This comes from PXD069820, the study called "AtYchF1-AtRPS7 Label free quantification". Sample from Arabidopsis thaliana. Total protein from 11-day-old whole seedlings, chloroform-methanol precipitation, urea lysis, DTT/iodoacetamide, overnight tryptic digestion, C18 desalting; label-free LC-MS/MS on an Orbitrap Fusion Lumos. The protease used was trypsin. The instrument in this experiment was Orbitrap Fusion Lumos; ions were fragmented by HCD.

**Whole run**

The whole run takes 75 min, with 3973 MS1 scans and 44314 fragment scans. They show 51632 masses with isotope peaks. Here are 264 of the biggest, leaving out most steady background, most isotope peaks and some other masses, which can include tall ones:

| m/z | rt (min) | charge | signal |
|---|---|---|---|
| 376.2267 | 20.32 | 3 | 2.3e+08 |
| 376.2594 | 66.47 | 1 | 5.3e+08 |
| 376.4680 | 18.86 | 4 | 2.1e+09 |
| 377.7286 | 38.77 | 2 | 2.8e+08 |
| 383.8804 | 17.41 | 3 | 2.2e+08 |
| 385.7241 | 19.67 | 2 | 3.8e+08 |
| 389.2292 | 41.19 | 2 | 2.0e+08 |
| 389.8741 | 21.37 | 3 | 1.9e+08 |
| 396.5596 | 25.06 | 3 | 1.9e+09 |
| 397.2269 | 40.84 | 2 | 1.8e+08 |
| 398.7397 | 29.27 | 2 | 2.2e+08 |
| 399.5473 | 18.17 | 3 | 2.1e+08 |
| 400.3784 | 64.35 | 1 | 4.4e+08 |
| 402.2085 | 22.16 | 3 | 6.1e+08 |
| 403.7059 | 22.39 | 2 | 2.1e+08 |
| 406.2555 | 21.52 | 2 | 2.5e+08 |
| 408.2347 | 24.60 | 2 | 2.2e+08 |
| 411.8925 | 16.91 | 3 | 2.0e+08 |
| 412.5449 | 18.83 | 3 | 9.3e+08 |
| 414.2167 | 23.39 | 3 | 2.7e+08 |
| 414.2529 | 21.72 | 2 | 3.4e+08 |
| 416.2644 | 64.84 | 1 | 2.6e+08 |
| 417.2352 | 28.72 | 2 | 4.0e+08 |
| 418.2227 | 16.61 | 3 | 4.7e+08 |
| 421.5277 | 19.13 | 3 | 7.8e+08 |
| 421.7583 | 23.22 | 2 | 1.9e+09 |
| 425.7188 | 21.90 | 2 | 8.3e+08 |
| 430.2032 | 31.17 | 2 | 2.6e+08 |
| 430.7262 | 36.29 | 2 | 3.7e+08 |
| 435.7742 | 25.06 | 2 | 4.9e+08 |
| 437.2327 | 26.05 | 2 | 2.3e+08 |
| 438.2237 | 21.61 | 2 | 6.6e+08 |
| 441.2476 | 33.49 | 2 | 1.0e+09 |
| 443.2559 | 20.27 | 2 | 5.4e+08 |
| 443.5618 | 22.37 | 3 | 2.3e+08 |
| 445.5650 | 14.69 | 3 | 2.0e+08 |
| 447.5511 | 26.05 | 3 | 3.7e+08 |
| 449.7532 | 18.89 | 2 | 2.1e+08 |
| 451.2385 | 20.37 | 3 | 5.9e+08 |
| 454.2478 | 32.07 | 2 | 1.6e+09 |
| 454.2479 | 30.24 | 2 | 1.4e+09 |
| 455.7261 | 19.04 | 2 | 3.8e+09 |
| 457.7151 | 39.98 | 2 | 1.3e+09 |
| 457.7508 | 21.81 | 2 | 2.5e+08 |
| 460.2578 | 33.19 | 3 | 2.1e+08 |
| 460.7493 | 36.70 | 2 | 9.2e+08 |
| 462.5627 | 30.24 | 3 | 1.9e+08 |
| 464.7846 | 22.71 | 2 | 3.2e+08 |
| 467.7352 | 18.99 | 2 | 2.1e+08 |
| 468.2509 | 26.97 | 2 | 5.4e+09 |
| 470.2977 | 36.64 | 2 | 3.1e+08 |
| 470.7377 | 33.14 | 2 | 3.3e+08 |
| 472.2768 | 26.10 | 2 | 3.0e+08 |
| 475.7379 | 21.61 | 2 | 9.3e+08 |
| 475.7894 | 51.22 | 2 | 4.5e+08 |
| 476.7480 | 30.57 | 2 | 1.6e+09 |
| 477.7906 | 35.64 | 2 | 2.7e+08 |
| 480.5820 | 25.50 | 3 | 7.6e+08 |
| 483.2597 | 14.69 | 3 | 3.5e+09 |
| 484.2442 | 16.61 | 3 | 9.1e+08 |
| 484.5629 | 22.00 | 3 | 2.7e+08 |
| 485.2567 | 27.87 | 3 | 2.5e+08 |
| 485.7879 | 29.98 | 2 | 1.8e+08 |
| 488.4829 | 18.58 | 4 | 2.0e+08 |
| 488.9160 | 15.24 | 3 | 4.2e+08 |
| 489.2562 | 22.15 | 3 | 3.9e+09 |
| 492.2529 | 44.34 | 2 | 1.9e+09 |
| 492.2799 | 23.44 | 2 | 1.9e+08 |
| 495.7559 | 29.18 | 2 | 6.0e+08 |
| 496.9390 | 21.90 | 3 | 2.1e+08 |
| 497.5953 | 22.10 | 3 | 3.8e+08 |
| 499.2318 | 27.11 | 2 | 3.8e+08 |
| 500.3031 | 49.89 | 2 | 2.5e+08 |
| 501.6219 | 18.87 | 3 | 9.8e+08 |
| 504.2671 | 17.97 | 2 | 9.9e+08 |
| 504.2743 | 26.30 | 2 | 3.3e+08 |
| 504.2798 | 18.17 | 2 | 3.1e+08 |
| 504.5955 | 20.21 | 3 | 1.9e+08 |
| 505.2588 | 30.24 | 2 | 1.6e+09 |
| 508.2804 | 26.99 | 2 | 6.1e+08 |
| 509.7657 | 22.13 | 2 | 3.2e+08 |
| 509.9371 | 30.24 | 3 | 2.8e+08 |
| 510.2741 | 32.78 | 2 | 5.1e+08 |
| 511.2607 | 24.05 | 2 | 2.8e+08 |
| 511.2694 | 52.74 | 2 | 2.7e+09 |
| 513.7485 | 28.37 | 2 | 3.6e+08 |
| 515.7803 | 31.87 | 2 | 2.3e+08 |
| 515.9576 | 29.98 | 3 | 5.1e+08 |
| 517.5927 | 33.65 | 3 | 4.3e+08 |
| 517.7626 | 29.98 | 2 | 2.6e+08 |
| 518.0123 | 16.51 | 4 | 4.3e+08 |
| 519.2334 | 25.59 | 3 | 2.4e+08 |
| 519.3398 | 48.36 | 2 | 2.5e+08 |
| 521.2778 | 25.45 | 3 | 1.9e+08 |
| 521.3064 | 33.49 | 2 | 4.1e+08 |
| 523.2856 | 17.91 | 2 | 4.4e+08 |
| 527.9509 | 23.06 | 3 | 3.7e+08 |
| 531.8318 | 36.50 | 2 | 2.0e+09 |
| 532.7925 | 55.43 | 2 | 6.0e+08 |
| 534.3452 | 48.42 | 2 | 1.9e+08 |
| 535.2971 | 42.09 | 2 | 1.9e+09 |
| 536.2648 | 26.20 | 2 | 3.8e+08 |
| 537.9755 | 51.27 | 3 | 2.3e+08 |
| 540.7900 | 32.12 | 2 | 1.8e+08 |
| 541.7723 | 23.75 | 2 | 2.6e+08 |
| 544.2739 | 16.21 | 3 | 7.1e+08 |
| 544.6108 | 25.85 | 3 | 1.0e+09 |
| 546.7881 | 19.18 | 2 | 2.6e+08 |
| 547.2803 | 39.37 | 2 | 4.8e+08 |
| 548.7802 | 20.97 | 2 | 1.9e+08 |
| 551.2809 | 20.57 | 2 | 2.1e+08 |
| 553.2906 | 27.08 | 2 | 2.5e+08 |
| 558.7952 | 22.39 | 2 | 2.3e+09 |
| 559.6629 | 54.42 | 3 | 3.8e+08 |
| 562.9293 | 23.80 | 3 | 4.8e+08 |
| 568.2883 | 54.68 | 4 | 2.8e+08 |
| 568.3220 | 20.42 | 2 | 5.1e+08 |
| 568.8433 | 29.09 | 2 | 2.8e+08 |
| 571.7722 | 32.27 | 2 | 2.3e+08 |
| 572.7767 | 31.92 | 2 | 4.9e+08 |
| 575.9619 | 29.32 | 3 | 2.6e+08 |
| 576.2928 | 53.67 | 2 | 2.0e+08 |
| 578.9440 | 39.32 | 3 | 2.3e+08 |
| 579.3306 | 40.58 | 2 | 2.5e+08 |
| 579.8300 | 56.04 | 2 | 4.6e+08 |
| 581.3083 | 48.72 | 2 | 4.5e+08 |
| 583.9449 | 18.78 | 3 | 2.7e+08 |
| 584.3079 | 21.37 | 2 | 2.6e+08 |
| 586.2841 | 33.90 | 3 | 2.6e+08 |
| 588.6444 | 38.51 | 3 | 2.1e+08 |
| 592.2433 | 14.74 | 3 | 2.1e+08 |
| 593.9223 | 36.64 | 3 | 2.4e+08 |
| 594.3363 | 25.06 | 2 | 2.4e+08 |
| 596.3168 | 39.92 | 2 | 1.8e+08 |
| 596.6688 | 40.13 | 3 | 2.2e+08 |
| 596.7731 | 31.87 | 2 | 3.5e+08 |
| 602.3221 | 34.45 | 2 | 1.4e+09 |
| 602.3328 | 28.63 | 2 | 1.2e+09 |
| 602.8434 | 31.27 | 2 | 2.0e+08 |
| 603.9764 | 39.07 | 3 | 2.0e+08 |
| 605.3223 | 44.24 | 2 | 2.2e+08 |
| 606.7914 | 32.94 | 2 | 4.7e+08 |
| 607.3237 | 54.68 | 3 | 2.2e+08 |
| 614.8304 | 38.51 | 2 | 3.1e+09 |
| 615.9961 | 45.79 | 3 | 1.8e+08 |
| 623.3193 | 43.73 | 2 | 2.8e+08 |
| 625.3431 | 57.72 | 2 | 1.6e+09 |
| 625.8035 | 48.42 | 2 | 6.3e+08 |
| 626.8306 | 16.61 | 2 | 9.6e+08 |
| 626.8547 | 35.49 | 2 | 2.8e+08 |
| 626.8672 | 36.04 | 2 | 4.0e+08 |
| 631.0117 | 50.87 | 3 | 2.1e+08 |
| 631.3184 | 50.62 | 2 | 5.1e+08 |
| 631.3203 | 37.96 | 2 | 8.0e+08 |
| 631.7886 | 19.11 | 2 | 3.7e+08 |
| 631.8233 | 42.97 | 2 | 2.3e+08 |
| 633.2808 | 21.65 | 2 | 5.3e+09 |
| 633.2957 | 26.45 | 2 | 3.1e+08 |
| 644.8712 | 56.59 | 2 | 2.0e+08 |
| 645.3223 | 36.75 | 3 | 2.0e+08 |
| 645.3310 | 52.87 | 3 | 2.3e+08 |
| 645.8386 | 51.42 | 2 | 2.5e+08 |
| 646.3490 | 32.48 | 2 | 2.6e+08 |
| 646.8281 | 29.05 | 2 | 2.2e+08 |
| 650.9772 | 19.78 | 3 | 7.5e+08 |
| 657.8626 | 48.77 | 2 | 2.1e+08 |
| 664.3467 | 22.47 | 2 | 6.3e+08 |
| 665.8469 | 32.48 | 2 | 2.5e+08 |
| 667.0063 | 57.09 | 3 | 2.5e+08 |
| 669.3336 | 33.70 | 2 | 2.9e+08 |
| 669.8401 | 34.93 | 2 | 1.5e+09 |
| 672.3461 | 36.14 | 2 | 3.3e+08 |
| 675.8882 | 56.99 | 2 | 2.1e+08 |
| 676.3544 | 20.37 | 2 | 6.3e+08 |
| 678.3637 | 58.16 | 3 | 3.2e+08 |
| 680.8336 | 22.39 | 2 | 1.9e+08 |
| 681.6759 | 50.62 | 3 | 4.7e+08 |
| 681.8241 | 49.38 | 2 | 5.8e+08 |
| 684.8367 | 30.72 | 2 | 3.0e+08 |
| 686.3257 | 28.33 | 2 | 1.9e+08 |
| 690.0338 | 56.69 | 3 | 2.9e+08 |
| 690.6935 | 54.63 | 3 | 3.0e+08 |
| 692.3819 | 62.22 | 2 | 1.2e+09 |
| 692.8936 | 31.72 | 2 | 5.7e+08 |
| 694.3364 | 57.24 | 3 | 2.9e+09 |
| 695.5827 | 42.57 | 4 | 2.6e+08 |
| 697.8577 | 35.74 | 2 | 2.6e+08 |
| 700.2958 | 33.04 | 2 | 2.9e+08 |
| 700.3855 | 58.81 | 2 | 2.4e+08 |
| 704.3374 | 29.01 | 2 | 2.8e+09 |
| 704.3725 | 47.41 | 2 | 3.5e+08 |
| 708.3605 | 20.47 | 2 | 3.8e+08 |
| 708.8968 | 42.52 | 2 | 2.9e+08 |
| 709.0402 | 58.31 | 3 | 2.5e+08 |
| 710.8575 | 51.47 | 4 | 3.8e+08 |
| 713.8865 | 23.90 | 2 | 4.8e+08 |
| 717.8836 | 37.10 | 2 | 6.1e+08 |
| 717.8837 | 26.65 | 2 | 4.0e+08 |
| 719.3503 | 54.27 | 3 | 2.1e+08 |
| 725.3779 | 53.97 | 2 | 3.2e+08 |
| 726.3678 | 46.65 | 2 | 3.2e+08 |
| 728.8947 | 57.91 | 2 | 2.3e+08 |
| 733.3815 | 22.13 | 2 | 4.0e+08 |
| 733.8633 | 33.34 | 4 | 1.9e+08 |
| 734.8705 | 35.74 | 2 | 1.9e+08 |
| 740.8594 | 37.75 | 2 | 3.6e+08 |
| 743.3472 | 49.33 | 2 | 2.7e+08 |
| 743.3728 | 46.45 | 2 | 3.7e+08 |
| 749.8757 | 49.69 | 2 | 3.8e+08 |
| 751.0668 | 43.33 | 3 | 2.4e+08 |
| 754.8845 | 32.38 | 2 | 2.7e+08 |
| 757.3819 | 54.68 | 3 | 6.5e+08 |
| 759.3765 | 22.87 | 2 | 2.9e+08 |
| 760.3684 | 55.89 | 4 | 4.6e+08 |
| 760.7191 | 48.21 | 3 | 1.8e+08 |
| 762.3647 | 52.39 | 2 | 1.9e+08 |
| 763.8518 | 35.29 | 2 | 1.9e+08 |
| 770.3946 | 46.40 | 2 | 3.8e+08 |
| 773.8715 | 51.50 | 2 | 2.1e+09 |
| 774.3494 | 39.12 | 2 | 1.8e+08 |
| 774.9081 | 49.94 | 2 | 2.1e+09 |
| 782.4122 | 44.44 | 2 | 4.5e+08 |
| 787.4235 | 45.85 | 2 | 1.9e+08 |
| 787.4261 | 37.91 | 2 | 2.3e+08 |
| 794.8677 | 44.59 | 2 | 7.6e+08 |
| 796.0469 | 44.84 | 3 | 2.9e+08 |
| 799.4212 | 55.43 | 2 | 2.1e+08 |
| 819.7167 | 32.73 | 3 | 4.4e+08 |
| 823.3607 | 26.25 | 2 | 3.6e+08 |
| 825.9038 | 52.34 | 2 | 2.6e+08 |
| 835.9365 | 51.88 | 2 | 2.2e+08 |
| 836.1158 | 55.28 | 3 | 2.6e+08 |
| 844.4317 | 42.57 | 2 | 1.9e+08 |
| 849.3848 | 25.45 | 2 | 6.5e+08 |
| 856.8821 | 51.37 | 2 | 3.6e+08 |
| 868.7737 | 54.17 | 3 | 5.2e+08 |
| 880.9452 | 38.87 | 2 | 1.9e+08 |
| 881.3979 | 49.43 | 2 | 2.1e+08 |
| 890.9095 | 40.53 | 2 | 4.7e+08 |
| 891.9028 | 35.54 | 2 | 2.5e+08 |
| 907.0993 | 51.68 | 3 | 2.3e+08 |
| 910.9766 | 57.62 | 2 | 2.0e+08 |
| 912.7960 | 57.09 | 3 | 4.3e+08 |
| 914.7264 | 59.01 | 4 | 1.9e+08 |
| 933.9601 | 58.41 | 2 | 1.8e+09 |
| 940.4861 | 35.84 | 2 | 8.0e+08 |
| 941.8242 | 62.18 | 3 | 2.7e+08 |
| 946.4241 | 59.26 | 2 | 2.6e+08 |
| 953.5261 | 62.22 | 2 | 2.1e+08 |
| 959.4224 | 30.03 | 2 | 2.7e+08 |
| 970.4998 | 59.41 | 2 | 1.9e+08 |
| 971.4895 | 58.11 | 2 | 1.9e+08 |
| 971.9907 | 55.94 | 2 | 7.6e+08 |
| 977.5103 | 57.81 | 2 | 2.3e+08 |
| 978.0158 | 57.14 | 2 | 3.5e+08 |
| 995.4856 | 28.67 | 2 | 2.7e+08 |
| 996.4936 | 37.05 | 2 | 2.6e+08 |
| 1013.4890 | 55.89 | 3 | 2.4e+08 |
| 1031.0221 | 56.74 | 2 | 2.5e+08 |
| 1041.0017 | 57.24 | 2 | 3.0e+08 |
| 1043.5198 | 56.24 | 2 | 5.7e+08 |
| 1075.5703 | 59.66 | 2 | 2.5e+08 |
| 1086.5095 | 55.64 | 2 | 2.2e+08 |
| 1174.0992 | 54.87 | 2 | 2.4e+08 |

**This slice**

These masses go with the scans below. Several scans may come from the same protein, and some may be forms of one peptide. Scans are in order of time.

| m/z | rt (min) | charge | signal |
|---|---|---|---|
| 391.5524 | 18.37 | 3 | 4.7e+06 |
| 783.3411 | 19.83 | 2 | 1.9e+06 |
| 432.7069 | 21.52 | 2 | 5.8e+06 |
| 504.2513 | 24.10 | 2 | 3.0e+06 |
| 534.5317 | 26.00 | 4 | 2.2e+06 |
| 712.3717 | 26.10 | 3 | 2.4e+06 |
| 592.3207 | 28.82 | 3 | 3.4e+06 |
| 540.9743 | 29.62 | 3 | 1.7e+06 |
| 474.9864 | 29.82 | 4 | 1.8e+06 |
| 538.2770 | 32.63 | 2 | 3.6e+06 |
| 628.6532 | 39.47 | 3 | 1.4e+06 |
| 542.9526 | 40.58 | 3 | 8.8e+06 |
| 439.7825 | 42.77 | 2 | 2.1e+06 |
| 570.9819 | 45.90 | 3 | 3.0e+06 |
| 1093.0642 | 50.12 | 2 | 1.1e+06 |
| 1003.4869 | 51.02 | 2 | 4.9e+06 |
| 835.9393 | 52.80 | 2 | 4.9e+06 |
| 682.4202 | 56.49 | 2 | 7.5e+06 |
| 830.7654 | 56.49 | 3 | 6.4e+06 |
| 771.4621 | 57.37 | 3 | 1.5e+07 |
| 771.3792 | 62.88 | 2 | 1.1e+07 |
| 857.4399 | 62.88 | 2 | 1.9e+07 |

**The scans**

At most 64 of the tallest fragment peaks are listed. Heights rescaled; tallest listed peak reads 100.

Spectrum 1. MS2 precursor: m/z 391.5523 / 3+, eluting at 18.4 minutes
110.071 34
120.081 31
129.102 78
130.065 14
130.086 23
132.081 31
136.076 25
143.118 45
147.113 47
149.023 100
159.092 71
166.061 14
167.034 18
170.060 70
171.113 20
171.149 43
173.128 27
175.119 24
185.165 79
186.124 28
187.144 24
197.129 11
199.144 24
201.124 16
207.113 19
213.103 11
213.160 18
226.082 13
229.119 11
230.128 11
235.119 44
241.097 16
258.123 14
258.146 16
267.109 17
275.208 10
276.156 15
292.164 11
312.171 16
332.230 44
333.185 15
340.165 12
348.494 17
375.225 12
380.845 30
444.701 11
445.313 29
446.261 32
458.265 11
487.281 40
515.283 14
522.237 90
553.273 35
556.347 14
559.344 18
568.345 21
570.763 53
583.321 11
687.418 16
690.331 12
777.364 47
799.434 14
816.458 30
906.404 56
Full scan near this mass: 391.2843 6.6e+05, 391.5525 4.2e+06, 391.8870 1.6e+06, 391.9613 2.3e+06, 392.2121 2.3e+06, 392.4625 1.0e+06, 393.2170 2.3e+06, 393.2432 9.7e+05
Interpreted peaks: y1 (147.11), y2 (275.21), y3 (332.23), y4 (445.31), y6 (687.42), y7 (816.46), y8++ (458.27), b2 (258.12), y1-H2O (129.10), y1-NH3 (130.09), y5-NH3 (556.35), y7-NH3 (799.43), a2 (230.13), imm(W) (159.09)
First choice: WAVENQIGKK
Reliability: confident, 99%
Likely co-fragmented peptide: LVVLPHESHGYSAR [z=4] - y1 (175.12), b2 (213.16), y5 (553.27), y6 (690.33), y7 (777.36), y8 (906.40)

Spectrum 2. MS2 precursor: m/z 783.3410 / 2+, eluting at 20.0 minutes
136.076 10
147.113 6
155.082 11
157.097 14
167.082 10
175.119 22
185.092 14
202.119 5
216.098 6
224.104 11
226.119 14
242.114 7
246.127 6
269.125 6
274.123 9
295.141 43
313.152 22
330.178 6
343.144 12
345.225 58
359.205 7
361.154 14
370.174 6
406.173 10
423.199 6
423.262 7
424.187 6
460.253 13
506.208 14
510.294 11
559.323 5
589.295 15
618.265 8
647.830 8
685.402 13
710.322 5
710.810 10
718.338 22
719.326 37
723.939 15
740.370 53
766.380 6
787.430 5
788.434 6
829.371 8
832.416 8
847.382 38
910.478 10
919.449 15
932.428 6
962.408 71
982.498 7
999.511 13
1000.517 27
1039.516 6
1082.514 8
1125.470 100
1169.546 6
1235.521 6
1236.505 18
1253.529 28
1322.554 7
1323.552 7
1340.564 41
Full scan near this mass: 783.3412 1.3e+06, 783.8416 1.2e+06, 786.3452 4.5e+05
Interpreted peaks: y1 (175.12), y3 (345.23), y4 (460.25), y5 (589.30), y6 (718.34), y7 (847.38), y8 (962.41), y9 (1125.47), y10 (1253.53), y11 (1340.56), b3 (226.12), b4 (313.15), y7-H2O (829.37), y10-H2O (1235.52), y10-NH3 (1236.51), y10-H2O++ (618.27), y11-H2O (1322.55), b4-H2O (295.14), b5-H2O (423.20), GP internal (155.08), PS-CO internal (157.10), PS-H2O internal (167.08), PS internal (185.09), SQ internal (216.10), GPS-H2O internal (224.10), GPS internal (242.11), GPSQ internal (370.17), imm(Y) (136.08), y11-H2O M+1 (1323.55)
First choice: AGPSQYDEEEDGIR
Reliability: confident, 99%

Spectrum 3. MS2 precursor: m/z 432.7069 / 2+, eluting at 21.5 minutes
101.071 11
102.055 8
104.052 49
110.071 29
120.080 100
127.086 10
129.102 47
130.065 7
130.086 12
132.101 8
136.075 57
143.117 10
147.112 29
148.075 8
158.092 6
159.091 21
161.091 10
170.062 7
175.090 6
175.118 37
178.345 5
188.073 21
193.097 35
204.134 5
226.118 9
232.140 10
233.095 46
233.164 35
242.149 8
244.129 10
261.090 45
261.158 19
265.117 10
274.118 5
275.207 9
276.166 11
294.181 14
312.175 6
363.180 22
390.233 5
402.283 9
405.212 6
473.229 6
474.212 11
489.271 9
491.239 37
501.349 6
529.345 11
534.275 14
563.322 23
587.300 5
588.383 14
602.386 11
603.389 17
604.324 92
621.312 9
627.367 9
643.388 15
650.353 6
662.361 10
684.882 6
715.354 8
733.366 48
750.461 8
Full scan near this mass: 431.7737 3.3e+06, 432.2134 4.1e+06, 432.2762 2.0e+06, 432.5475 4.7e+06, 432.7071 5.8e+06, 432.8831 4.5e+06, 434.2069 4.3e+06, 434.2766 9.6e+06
Interpreted peaks: y1 (175.12), y2 (232.14), y3 (363.18), y4 (491.24), y5 (604.32), y6 (733.37), b2 (261.09), y1-NH3 (158.09), y4-H2O (473.23), y4-NH3 (474.21), y5-NH3 (587.30), y6-H2O (715.35), a2 (233.10), imm(Q) (101.07), imm(E) (102.06), imm(M) (104.05)
First choice: MELQMGR
Reliability: confident, 99%

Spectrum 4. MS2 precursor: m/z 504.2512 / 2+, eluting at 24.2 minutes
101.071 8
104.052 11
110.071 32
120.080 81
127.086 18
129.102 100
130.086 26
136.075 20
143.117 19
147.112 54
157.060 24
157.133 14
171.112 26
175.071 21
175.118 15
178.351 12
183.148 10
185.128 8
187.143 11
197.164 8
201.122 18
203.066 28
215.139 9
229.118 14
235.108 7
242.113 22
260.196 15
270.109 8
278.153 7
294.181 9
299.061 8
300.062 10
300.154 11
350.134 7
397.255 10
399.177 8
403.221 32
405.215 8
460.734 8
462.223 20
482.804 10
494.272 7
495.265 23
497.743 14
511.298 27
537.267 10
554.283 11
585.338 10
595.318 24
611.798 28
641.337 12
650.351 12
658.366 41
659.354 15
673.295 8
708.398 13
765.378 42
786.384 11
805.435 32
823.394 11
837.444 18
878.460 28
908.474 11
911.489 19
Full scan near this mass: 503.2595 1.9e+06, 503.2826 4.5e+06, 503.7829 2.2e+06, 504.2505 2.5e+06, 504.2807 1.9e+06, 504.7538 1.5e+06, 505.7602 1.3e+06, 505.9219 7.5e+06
Interpreted peaks: y1 (147.11), y2 (260.20), y3 (397.26), y4 (511.30), y5 (658.37), y6 (805.44), y6++ (403.22), y7++ (460.73), b2 (203.07), b3 (350.13), y1-H2O (129.10), y1-NH3 (130.09), y4-NH3 (494.27), y5-NH3 (641.34), a2 (175.07), FNH internal (399.18), imm(H) (110.07), imm(F) (120.08)
First choice: SDFFNHLK
Reliability: confident, 99%

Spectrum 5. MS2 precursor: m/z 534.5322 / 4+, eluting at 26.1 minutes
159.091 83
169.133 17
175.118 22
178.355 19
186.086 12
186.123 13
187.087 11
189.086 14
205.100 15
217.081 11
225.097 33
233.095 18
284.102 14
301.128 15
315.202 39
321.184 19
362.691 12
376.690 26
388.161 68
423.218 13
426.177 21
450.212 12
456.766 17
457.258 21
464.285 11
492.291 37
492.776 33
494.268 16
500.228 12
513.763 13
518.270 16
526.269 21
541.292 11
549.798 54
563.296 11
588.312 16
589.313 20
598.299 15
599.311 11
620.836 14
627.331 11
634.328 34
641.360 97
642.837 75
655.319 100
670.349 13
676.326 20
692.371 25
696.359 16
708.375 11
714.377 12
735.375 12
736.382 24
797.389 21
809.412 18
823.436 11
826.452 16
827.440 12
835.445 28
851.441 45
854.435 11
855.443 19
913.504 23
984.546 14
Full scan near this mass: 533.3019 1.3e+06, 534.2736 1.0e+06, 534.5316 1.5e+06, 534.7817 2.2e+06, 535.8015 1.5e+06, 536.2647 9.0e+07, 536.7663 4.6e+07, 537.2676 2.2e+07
Interpreted peaks: y3 (315.20), y7 (641.36), y7++ (321.18), y10 (913.50), y10++ (457.26), y11 (984.55), y11++ (492.78), y12++ (549.80), y13++ (642.84), y14++ (692.37), y15+++ (494.27), b2 (225.10), b3 (388.16), b5 (598.30), b6 (655.32), b7++ (376.69), b8 (851.44), y13-NH3++ (634.33), NA internal (186.09), GK internal (186.12), HY internal (301.13), PLGPV internal (464.29), imm(W) (159.09)
First choice: SHYPLGPVWNASGKPASAPAK
Reliability: confident, 99%

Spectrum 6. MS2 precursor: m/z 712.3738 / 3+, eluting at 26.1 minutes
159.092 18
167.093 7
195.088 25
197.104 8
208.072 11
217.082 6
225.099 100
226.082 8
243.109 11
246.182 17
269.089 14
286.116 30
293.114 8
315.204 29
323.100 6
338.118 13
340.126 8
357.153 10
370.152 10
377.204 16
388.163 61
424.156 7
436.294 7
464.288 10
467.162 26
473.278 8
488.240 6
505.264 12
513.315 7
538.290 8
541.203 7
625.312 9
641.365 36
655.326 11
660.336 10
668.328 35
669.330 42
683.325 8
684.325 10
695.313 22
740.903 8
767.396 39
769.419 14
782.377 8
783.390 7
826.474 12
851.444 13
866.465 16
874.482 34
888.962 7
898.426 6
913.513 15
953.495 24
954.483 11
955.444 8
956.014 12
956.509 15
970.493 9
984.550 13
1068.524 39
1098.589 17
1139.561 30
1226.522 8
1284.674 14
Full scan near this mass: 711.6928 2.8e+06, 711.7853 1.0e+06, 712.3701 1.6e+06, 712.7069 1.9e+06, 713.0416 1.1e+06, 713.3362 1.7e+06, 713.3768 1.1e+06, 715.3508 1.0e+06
The same neutral mass as scan 5, at another charge and at about the same time. Recurring here: scan 5's b2, b3, b6, b8, y3, y7, y10 and y11.
Interpreted peaks: y3 (315.20), y5 (473.28), y7 (641.37), y9 (826.47), y10 (913.51), y11 (984.55), y12 (1098.59), y13 (1284.67), y15++ (740.90), y16++ (769.42), y18++ (874.48), y19++ (956.01), b2 (225.10), b3 (388.16), b4++ (243.11), b6 (655.33), b8 (851.44), b3-H2O (370.15), a2 (197.10), PLGPV internal (464.29), imm(W) (159.09), y19++ M+1 (956.51)
First choice: SHYPLGPVWNASGKPASAPAK
Reliability: confident, 99%

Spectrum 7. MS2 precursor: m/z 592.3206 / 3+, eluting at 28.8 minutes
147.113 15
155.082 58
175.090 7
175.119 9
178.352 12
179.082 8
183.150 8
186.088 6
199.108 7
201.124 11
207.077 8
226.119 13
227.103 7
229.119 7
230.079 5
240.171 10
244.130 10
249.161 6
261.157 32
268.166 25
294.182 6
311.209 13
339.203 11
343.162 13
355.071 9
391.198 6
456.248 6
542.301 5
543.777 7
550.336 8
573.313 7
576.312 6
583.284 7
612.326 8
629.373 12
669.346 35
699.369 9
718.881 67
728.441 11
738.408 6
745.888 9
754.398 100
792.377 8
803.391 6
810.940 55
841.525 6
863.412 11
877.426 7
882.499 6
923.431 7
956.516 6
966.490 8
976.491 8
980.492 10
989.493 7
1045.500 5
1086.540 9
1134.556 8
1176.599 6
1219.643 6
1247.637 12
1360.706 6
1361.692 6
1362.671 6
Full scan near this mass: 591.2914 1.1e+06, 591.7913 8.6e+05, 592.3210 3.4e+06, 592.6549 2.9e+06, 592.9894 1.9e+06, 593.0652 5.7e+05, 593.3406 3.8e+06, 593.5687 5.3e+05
Interpreted peaks: y1 (147.11), y2 (261.16), y9 (966.49), y11++ (612.33), y12++ (669.35), y13++ (718.88), y14++ (754.40), y15++ (810.94), y16+++ (573.31), b2 (155.08), b3 (268.17), b4 (339.20), y2-NH3 (244.13), y14-NH3++ (745.89), a3 (240.17), a4 (311.21), SI internal (201.12)
First choice: GPLAVNTRPSSSFSINK
Reliability: confident, 99%

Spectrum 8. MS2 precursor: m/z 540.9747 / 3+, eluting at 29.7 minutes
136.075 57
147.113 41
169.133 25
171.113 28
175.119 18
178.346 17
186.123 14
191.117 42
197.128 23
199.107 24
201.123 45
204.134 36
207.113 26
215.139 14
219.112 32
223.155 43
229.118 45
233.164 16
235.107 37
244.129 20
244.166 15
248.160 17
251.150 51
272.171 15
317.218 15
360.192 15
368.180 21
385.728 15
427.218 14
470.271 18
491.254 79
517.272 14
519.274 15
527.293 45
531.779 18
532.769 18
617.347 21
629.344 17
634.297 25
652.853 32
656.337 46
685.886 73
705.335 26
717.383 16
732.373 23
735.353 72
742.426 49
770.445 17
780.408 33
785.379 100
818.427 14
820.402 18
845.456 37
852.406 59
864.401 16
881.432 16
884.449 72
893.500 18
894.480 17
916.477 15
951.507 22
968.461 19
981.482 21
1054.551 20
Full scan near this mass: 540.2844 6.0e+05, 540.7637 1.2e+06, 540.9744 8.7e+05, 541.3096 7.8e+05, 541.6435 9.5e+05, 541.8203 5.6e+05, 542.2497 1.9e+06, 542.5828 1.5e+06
Interpreted peaks: y1 (147.11), y2 (204.13), y3 (317.22), y11++ (629.34), y12++ (685.89), y13++ (742.43), b2 (251.15), b11++ (652.85), y2-H2O (186.12), a2 (223.16)
First choice: HLLLAIRNDEELGK
Reliability: fairly confident, 90%

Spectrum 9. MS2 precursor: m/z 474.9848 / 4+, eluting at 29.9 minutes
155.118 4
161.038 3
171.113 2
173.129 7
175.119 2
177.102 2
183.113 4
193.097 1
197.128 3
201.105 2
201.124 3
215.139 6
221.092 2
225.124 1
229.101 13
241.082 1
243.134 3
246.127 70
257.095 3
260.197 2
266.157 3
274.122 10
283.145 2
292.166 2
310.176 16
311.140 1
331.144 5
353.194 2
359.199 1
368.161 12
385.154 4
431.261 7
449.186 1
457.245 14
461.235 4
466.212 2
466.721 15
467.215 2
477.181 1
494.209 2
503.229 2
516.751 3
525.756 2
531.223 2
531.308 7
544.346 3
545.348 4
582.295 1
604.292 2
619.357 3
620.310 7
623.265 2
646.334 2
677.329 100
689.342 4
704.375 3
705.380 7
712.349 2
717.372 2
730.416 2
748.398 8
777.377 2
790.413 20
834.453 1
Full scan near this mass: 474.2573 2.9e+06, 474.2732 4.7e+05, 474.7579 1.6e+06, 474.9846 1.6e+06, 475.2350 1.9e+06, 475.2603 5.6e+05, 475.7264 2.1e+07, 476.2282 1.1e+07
Interpreted peaks: y1 (175.12), y6 (712.35), y10++ (604.29), y12++ (689.34), b2 (171.11)
First choice: GIDAYGIVC[+57.0215]HVSNAQHR
Reliability: fairly confident, 90%
Likely co-fragmented peptide: C[+57.0215]LGYFYK [z=2] - b2 (274.12), y2 (310.18), b3 (331.14), y3 (457.25), b4 (494.21), y4 (620.31), y5 (677.33), y6 (790.41)

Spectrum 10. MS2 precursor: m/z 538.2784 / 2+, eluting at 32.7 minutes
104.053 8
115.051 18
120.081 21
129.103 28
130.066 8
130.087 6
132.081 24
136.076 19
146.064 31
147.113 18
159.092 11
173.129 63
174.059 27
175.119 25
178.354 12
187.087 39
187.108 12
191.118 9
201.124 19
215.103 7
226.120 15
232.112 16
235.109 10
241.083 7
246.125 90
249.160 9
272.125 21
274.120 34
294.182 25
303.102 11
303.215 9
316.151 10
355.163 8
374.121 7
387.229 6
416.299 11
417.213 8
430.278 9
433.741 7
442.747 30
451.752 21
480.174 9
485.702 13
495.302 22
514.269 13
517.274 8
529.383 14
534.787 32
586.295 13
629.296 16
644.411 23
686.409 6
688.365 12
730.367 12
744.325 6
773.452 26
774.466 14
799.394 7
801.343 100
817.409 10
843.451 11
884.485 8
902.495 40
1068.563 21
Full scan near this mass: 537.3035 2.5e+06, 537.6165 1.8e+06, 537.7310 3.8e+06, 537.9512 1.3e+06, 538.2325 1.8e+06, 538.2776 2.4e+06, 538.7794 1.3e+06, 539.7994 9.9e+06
Interpreted peaks: y1 (175.12), y2 (303.22), y3 (416.30), y4 (529.38), y5 (644.41), y6 (773.45), y6++ (387.23), y7 (902.50), y7++ (451.75), b1 (174.06), b2 (303.10), y7-H2O (884.49), y7-H2O++ (442.75), a1 (146.06), EED internal (374.12), imm(M) (104.05)
First choice: [+42.0106]-MEEDLIKR
Reliability: confident, 99%
Likely co-fragmented peptide: SWGDDGYFK [z=2] - y1 (147.11), b2 (274.12), y2 (294.18), y4 (514.27), y5 (629.30), y6 (744.33), y7 (801.34)

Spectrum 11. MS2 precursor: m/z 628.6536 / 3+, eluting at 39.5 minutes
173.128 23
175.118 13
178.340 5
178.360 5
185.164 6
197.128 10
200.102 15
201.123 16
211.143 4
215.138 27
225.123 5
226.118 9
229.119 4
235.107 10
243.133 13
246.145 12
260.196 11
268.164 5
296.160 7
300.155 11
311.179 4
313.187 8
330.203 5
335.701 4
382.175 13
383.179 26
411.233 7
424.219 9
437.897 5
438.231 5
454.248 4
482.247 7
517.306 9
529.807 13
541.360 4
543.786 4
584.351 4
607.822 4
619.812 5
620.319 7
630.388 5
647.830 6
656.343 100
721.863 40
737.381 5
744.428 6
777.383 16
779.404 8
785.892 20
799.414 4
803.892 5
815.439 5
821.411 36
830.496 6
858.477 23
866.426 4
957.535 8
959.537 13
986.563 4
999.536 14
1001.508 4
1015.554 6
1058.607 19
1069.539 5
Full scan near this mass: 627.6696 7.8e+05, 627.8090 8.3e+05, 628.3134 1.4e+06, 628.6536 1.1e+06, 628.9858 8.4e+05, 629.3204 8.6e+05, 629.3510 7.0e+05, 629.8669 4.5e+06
Interpreted peaks: y1 (175.12), y4 (541.36), y5++ (335.70), y8++ (543.79), y9++ (607.82), y10++ (656.34), y11++ (721.86), y12++ (785.89), y13++ (821.41), b2 (243.13), y8-NH3 (1069.54), y10-NH3++ (647.83), y12-NH3++ (777.38), b2-H2O (225.12), b3-H2O (296.16), b4-H2O (424.22), a2 (215.14), AQ internal (200.10), PL internal (211.14), PQ internal (226.12), LAQ internal (313.19)
First choice: ELAQMPQWTEERPLR
Reliability: confident, 99%

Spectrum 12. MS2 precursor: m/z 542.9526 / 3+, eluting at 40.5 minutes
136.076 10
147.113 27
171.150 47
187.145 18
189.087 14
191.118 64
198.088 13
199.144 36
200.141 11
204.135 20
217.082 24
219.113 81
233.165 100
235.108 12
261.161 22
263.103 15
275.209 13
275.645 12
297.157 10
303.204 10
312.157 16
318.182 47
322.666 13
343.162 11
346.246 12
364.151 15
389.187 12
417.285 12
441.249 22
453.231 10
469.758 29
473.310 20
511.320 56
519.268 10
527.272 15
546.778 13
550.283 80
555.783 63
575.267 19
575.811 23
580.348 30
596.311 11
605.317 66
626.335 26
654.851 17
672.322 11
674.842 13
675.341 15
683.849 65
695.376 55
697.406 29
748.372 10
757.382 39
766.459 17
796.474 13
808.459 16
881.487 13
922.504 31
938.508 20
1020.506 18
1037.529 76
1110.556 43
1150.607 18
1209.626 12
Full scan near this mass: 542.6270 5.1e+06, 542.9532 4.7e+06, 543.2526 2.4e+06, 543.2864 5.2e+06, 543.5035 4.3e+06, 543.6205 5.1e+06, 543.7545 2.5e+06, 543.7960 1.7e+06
Interpreted peaks: y1 (147.11), y2 (275.21), y3 (346.25), y4 (417.29), y5 (580.35), y6 (695.38), y7 (808.46), y8 (922.50), y9 (1037.53), y9++ (519.27), y10 (1150.61), y10++ (575.81), y11++ (626.34), y12++ (683.85), y13++ (757.38), b2 (261.16), y9-NH3 (1020.51), y12-H2O++ (674.84), y12-NH3++ (675.34), y13-H2O++ (748.37), a2 (233.17), IDN internal (343.16), FDT internal (364.15), imm(Y) (136.08)
First choice: LFDTIDNLDYAAKK
Reliability: confident, 99%

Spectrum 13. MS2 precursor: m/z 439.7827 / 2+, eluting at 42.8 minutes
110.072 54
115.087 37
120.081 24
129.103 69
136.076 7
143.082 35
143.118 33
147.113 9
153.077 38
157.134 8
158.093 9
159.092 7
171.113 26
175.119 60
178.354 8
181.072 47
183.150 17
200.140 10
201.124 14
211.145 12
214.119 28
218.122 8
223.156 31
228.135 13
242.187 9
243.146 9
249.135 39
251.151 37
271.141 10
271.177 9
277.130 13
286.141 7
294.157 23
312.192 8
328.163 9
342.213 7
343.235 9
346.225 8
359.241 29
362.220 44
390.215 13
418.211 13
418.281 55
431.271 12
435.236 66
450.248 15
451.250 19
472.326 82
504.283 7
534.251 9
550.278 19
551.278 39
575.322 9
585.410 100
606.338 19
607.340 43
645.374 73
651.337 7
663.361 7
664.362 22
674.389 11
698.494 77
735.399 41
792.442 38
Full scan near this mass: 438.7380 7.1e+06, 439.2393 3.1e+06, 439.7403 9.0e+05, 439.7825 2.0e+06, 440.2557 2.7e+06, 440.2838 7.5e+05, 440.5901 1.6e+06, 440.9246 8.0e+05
Interpreted peaks: y1 (175.12), y3 (359.24), y4 (472.33), y5 (585.41), y6 (698.49), b1 (181.07), b2 (294.16), y1-NH3 (158.09), y2-NH3 (271.18), y3-NH3 (342.21), a1 (153.08), p-NH3++ (431.27), imm(H) (110.07)
First choice: [+43.0058]-HLLLAIR
Reliability: fairly confident, 90%

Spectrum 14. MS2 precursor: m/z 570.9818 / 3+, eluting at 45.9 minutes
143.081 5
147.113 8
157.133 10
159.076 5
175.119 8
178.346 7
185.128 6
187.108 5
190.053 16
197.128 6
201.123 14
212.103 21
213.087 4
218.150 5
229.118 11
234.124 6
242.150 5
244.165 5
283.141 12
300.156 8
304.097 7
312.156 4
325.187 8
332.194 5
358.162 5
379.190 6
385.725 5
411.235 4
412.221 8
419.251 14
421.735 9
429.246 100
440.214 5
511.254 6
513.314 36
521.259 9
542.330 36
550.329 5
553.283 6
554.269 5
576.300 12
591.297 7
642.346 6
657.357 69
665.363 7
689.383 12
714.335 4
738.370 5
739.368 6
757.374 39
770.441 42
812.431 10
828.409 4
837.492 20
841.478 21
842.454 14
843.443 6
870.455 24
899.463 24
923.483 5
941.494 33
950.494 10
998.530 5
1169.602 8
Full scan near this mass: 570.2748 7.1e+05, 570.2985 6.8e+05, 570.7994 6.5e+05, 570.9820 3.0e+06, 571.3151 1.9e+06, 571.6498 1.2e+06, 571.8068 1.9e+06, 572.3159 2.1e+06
Interpreted peaks: y1 (147.11), y2 (218.15), y3 (332.19), y4 (429.25), y5 (542.33), y6 (657.36), y7 (770.44), y7++ (385.73), y8 (841.48), b6 (642.35), b7 (757.37), b7++ (379.19), b8 (870.46), b9 (941.49), b11 (1169.60), y2-NH3 (201.12), y4-H2O (411.24), y4-NH3 (412.22), b3-H2O (325.19), b7-H2O (739.37), b9-H2O (923.48), b11-H2O++ (576.30), LA-CO internal (157.13), LA internal (185.13), PN internal (212.10), DL internal (229.12), PNA internal (283.14), GLE internal (300.16), LED internal (358.16), DIPN internal (440.21)
First choice: VKDGLEDLALDIPNAK
Reliability: confident, 99%

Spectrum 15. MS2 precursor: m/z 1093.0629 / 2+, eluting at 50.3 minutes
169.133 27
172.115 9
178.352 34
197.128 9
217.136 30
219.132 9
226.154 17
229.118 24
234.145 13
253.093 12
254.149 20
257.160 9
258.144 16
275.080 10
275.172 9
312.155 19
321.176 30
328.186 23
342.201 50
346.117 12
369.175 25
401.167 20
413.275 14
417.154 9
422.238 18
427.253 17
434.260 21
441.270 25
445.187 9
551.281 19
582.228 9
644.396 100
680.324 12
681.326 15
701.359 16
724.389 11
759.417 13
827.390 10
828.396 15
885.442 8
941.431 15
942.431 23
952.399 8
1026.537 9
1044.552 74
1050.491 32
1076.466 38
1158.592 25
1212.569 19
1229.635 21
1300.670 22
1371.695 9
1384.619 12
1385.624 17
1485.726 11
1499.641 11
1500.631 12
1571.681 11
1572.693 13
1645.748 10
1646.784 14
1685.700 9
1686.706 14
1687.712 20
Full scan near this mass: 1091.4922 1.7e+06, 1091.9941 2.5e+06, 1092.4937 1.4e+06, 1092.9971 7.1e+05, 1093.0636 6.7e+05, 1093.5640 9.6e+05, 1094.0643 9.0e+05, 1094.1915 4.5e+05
Interpreted peaks: y2 (234.15), y3 (321.18), y4 (434.26), y6 (644.40), y7 (759.42), y10 (1044.55), y11 (1158.59), y12 (1229.64), y13 (1300.67), b2 (229.12), b3 (342.20), b4 (441.27), b8 (885.44), y10-H2O (1026.54), a4 (413.28), DIV internal (328.19), C[+57.0215]NA internal (346.12), PSTD internal (401.17), C[+57.0215]NAA internal (417.15), DIVV internal (427.25), VC[+57.0215]NA internal (445.19)
First choice: IDIVVC[+57.0215]NAAANPSTDPILSSK
Reliability: confident, 99%
Likely co-fragmented peptide: MIGPVDADGDGNVNFEEFQK [z=2] - y2 (275.17), y3 (422.24), y4 (551.28), y5 (680.32), y6 (827.39), y7 (941.43)

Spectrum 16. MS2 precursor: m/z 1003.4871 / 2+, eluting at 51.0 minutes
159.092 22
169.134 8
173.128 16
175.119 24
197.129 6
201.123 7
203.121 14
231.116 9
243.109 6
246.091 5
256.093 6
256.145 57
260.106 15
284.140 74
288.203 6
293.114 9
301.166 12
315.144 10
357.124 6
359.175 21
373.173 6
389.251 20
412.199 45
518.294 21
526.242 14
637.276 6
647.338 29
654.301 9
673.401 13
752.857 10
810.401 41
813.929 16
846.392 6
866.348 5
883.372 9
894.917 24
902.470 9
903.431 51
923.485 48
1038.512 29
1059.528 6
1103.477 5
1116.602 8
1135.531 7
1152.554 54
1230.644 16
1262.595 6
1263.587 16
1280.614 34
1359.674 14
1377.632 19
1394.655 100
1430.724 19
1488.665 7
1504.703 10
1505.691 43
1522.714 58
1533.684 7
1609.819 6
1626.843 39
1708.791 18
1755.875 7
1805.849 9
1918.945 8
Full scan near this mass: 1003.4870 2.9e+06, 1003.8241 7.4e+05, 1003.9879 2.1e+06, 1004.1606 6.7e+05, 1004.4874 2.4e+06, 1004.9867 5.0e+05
Interpreted peaks: y1 (175.12), y2 (288.20), y3 (389.25), y4 (518.29), y5 (647.34), y6 (810.40), y7 (923.49), y8 (1038.51), y9 (1152.55), y10 (1280.61), y11 (1394.66), y12 (1522.71), y13 (1708.79), y14 (1805.85), y14++ (903.43), y15 (1918.95), b2 (201.12), b12 (1488.67), y9-NH3 (1135.53), y10-H2O (1262.60), y10-NH3 (1263.59), y11-NH3 (1377.63), y12-H2O (1504.70), y12-NH3 (1505.69), y12-H2O++ (752.86), y13-NH3++ (846.39), y14-NH3++ (894.92), a2 (173.13), QN internal (243.11), PW-CO internal (256.15), PW internal (284.14), YE internal (293.11), WQ internal (315.14), PWQ internal (412.20), PWQN internal (526.24), PWQNQ internal (654.30), imm(W) (159.09)
First choice: SLPWQNQNDLYEETLR
Reliability: confident, 99%

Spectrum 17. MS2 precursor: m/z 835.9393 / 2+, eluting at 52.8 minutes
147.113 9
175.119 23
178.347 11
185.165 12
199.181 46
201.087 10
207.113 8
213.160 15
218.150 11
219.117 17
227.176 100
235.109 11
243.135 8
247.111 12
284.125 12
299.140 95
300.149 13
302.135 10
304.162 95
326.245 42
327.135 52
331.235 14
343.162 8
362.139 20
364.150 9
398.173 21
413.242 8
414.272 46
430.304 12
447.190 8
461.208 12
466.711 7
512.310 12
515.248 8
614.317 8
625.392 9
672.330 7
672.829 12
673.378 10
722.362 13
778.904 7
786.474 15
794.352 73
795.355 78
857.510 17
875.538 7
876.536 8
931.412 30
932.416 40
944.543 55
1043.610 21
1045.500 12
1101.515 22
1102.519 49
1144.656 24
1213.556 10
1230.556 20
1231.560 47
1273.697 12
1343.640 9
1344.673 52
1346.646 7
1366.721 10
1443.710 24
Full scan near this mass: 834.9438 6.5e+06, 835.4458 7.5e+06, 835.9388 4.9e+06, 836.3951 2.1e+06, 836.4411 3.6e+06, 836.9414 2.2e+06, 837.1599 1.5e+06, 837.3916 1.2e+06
Interpreted peaks: y1 (147.11), y2 (218.15), y3 (331.24), y4 (430.30), y7 (786.47), y8 (857.51), y9 (944.54), y10 (1043.61), y11 (1144.66), y12 (1273.70), b2 (327.14), b3 (398.17), a2 (299.14), AET-H2O internal (284.13), AET internal (302.14), NEV internal (343.16), YAE internal (364.15), EVLA internal (413.24)
First choice: YYAETVSALNEVLAK
Reliability: confident, 99%
Likely co-fragmented peptide: ILVIEGLHPMFDER [z=2] - y1 (175.12), b2 (227.18), y2 (304.16), b3 (326.25), b6 (625.39), y6 (794.35), b8 (875.54), y7 (931.41), y9 (1101.52), y10 (1230.56), y11 (1343.64)

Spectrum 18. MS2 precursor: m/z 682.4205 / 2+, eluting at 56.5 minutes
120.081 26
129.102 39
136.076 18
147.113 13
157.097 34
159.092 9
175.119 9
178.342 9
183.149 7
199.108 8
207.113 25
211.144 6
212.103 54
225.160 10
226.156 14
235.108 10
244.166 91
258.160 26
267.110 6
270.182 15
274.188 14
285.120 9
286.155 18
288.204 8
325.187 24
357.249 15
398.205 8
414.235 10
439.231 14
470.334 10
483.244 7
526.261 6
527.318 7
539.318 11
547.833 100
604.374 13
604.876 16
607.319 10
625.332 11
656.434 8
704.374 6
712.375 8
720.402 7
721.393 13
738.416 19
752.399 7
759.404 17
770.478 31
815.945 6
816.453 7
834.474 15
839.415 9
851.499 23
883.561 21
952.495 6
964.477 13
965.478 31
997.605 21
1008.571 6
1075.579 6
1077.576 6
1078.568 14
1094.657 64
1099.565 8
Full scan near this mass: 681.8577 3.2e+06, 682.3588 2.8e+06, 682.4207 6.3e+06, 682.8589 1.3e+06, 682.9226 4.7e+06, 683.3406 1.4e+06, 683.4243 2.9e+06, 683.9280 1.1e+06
Interpreted peaks: y1 (147.11), y2 (244.17), y3 (357.25), y4 (470.33), y6 (656.43), y7 (770.48), y8 (883.56), y9 (997.61), y10 (1094.66), y10++ (547.83), y11++ (604.37), b2 (157.10), b3 (270.18), y2-H2O (226.16), y10-NH3++ (539.32), a2 (129.10), LP-CO internal (183.15), LP internal (211.14), PN internal (212.10), LPN internal (325.19), INSV internal (414.24), PNIN internal (439.23), PNINS internal (526.26), PNINSV internal (625.33), y11++ M+1 (604.88)
First choice: GVLPNINSVLLPK
Reliability: confident, 99%

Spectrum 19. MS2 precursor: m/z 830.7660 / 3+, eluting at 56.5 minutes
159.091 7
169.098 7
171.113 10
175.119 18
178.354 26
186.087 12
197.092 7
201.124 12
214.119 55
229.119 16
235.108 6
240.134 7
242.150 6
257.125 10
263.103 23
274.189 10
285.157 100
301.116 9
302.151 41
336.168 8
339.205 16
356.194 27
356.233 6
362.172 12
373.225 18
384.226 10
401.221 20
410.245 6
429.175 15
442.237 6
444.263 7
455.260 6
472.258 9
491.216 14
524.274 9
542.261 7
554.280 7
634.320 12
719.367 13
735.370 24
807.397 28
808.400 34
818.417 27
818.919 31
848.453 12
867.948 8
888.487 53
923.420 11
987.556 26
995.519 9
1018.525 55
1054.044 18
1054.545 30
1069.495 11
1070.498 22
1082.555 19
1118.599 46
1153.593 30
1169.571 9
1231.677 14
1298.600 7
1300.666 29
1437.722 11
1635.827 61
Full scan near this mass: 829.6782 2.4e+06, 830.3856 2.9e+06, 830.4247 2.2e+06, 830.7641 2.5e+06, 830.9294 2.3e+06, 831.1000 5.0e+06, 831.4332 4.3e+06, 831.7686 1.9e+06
Interpreted peaks: y1 (175.12), y2 (274.19), y6 (634.32), y7 (735.37), y8 (848.45), y9 (995.52), y10 (1082.56), y11 (1153.59), y12 (1300.67), y13 (1437.72), y13++ (719.37), y15 (1635.83), y15++ (818.42), y16++ (867.95), y19++ (1018.53), y20++ (1054.04), b2 (214.12), b3 (285.16), b4 (384.23), b5 (455.26), y4-H2O (472.26), b2-NH3 (197.09), a4 (356.23), AP internal (169.10), AV internal (171.11), NA internal (186.09), EV-CO internal (201.12), EV internal (229.12), SF internal (235.11), AVA internal (242.15), PGF internal (302.15), PTH internal (336.17), AVAP internal (339.21), NAVA internal (356.19), PGFV internal (401.22), PTHFA internal (554.28), y15++ M+1 (818.92), y20++ M+1 (1054.55)
First choice: VNAVAPGFVPTHFASFITGSSEVR
Reliability: confident, 99%
Likely co-fragmented peptide: GDQQIMVGSLEDVLR [z=2] - b3 (301.12), b4 (429.18), b5 (542.26), y8 (888.49), y9 (987.56), y10 (1118.60), y11 (1231.68)

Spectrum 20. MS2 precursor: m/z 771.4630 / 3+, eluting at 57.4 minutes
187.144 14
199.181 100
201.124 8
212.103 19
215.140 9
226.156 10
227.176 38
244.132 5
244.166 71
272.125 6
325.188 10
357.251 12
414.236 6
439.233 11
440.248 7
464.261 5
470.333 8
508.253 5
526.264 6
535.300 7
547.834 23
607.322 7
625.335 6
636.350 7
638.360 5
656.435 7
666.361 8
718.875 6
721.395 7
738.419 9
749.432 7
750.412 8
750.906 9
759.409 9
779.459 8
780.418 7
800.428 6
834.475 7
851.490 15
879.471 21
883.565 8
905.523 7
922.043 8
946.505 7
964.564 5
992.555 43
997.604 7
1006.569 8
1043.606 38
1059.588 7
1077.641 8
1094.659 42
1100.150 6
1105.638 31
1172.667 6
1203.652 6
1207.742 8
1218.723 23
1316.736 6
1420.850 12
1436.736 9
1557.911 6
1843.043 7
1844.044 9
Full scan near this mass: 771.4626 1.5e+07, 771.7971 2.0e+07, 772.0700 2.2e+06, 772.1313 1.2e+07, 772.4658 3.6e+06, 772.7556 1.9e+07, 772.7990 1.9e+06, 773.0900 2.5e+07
Compared with scan 18, the neutral mass is about 948.54 Da heavier. The peaks in common include scan 18's y2, y3, y4, y6, y8, y9, y10 and y10++. Shifted by that mass: scan 18's b2 to 1105.64 (b12 here), b3 to 1218.72 (b13 here).
Interpreted peaks: y2 (244.17), y3 (357.25), y4 (470.33), y6 (656.44), y8 (883.57), y9 (997.60), y10 (1094.66), y10++ (547.83), y11 (1207.74), y14 (1420.85), y15 (1557.91), y15++ (779.46), y21++ (1043.61), y22++ (1100.15), b2 (227.18), b11 (1006.57), b12 (1105.64), b13 (1218.72), b19 (1843.04), y2-H2O (226.16), y10-NH3 (1077.64), a2 (199.18), TI-CO internal (187.14), LS internal (201.12), PN internal (212.10), TI internal (215.14), LPN internal (325.19), INSV internal (414.24), PNIN internal (439.23), PNINS internal (526.26), PNINSV internal (625.34), b19 M+1 (1844.04)
First choice: LLSGVTIAHGGVLPNINSVLLPK
Reliability: confident, 99%

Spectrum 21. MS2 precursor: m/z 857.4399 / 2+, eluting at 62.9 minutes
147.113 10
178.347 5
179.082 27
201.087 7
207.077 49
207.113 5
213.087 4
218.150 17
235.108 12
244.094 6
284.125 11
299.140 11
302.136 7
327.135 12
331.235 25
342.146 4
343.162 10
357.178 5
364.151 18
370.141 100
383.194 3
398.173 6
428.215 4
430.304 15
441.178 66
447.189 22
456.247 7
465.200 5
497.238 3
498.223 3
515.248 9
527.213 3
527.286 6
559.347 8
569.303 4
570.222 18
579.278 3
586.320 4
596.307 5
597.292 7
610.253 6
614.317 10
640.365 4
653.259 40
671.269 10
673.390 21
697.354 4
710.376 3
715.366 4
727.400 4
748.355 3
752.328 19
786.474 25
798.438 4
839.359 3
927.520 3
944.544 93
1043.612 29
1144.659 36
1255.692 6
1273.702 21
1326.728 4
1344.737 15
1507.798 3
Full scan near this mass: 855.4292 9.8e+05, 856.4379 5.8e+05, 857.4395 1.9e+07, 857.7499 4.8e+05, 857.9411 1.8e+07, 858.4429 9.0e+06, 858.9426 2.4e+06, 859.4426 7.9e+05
Compared with scan 17, the neutral mass is about 43.00 Da heavier. Shared peaks include scan 17's y2, y3, y4, y7, y9, y10, y11 and y12. Shifted by that mass: that scan's b2 to 370.14, b3 to 441.18.
Interpreted peaks: y1 (147.11), y2 (218.15), y3 (331.24), y4 (430.30), y5 (559.35), y6 (673.39), y7 (786.47), y9 (944.54), y10 (1043.61), y11 (1144.66), y12 (1273.70), y13 (1344.74), y14 (1507.80), b1 (207.08), b2 (370.14), b3 (441.18), b4 (570.22), b5 (671.27), y9-NH3 (927.52), y12-H2O (1255.69), y13-H2O (1326.73), b5-H2O (653.26), b6-H2O (752.33), b7-H2O (839.36), a1 (179.08), a2 (342.15), AE internal (201.09), YA-CO internal (207.11), YA internal (235.11), NE internal (244.09), AET-H2O internal (284.13), AET internal (302.14), NEV internal (343.16), LNE internal (357.18), YAE internal (364.15), ALNE internal (428.22), LNEV internal (456.25), YAET internal (465.20)
First choice: [+43.0058]-YYAETVSALNEVLAK
Reliability: fairly confident, 90%

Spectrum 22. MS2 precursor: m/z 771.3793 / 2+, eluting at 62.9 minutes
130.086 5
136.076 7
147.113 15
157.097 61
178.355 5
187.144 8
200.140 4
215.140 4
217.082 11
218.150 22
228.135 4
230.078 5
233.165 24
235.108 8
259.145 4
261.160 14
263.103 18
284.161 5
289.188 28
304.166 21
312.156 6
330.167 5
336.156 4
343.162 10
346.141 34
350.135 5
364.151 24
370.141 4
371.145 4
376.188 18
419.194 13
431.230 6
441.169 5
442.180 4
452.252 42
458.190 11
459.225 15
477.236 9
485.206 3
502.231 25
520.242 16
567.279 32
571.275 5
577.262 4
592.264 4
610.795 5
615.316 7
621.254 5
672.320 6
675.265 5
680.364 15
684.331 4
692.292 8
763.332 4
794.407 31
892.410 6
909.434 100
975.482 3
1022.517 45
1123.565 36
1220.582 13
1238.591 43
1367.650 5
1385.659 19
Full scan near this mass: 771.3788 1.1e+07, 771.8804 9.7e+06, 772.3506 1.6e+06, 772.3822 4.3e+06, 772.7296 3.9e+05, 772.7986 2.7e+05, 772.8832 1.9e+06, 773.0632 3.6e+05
Interpreted peaks: y1 (147.11), y2 (218.15), y3 (289.19), y4 (452.25), y5 (567.28), y6 (680.36), y7 (794.41), y8 (909.43), y9 (1022.52), y10 (1123.57), y11 (1238.59), y12 (1385.66), b1 (157.10), b2 (304.17), b3 (419.19), b4 (520.24), b8 (975.48), y1-NH3 (130.09), y2-H2O (200.14), y8-NH3 (892.41), y11-H2O (1220.58), y11-H2O++ (610.80), y12-H2O (1367.65), y12-H2O++ (684.33), b4-H2O (502.23), b5-H2O (615.32), TI-CO internal (187.14), TI internal (215.14), DT internal (217.08), NL internal (228.14), DN internal (230.08), YA internal (235.11), FD internal (263.10), DTI-H2O internal (312.16), DTI internal (330.17), IDN internal (343.16), FDT-H2O internal (346.14), DYA internal (350.14), FDT internal (364.15), DNLD internal (458.19), FDTI internal (477.24), imm(Y) (136.08)
First choice: [+43.0058]-LFDTIDNLDYAAK
Reliability: fairly confident, 85%

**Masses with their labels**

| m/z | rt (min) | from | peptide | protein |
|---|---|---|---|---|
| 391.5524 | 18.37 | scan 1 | WAVENQIGKK | CAP1 |
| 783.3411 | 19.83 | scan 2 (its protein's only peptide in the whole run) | AGPSQYDEEEDGIR | Uncharacterized protein At1g63310 (Q9C8T5) (rests on one peptide) |
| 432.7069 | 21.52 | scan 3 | MELQMGR | CAP1 |
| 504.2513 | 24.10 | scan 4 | SDFFNHLK | CAP1 |
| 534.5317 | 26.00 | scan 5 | SHYPLGPVWNASGKPASAPAK | CAP1 |
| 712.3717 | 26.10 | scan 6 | SHYPLGPVWNASGKPASAPAK | CAP1 |
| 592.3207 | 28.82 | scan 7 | GPLAVNTRPSSSFSINK | ALY3 |
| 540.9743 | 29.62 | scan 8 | HLLLAIRNDEELGK | At5g59870 |
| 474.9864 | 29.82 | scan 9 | GIDAYGIVC[+57.0215]HVSNAQHR | SDRA |
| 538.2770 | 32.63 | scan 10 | [+42.0106]-MEEDLIKR | CAP1 |
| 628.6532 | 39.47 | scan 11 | ELAQMPQWTEERPLR | HISN1B |
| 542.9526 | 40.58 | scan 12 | LFDTIDNLDYAAKK | PSBQ1 |
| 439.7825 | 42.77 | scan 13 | [+43.0058]-HLLLAIR | At5g59870 |
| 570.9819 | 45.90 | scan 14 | VKDGLEDLALDIPNAK | MRF3 |
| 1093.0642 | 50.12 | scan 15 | IDIVVC[+57.0215]NAAANPSTDPILSSK | SDRA |
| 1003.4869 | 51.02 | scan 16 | SLPWQNQNDLYEETLR | ALY3 |
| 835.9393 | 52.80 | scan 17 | YYAETVSALNEVLAK | PSBQ1 |
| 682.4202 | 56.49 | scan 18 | GVLPNINSVLLPK | At5g59870 |
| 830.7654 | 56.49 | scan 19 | VNAVAPGFVPTHFASFITGSSEVR | SDRA |
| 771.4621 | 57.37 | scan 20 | LLSGVTIAHGGVLPNINSVLLPK | At5g59870 |
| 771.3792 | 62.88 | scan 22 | [+43.0058]-LFDTIDNLDYAAK | PSBQ1 |
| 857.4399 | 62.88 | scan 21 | [+43.0058]-YYAETVSALNEVLAK | PSBQ1 |

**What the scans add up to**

- Scans 1, 3, 4, 5, 6 and 10: 5 peptides of Cyclase-associated protein 1 (CAP1, O65902). These scans cover residues 1-8, 130-137, 211-231, 319-325 and 327-336 of its 476 residues.
- Scans 7 and 16: 2 peptides of THO complex subunit 4C (ALY3, Q94EH8). These scans cover residues 58-74 and 81-96 of its 295 residues.
- Scans 8, 13, 18 and 20: 4 peptides of Probable histone H2A.7 (At5g59870, Q9FJE8). These scans cover residues 92-128 of its 150 residues.
- Scans 9, 15 and 19: 3 peptides of Short-chain dehydrogenase/reductase SDRA (SDRA, Q9S9W2). These scans cover residues 59-75, 89-109 and 183-206 of its 254 residues.
- Scans 12, 17, 21 and 22: 3 peptides of Oxygen-evolving enhancer protein 3-1, chloroplastic (PSBQ1, Q9XFT3). These scans cover residues 186-199 and 208-222 of its 224 residues.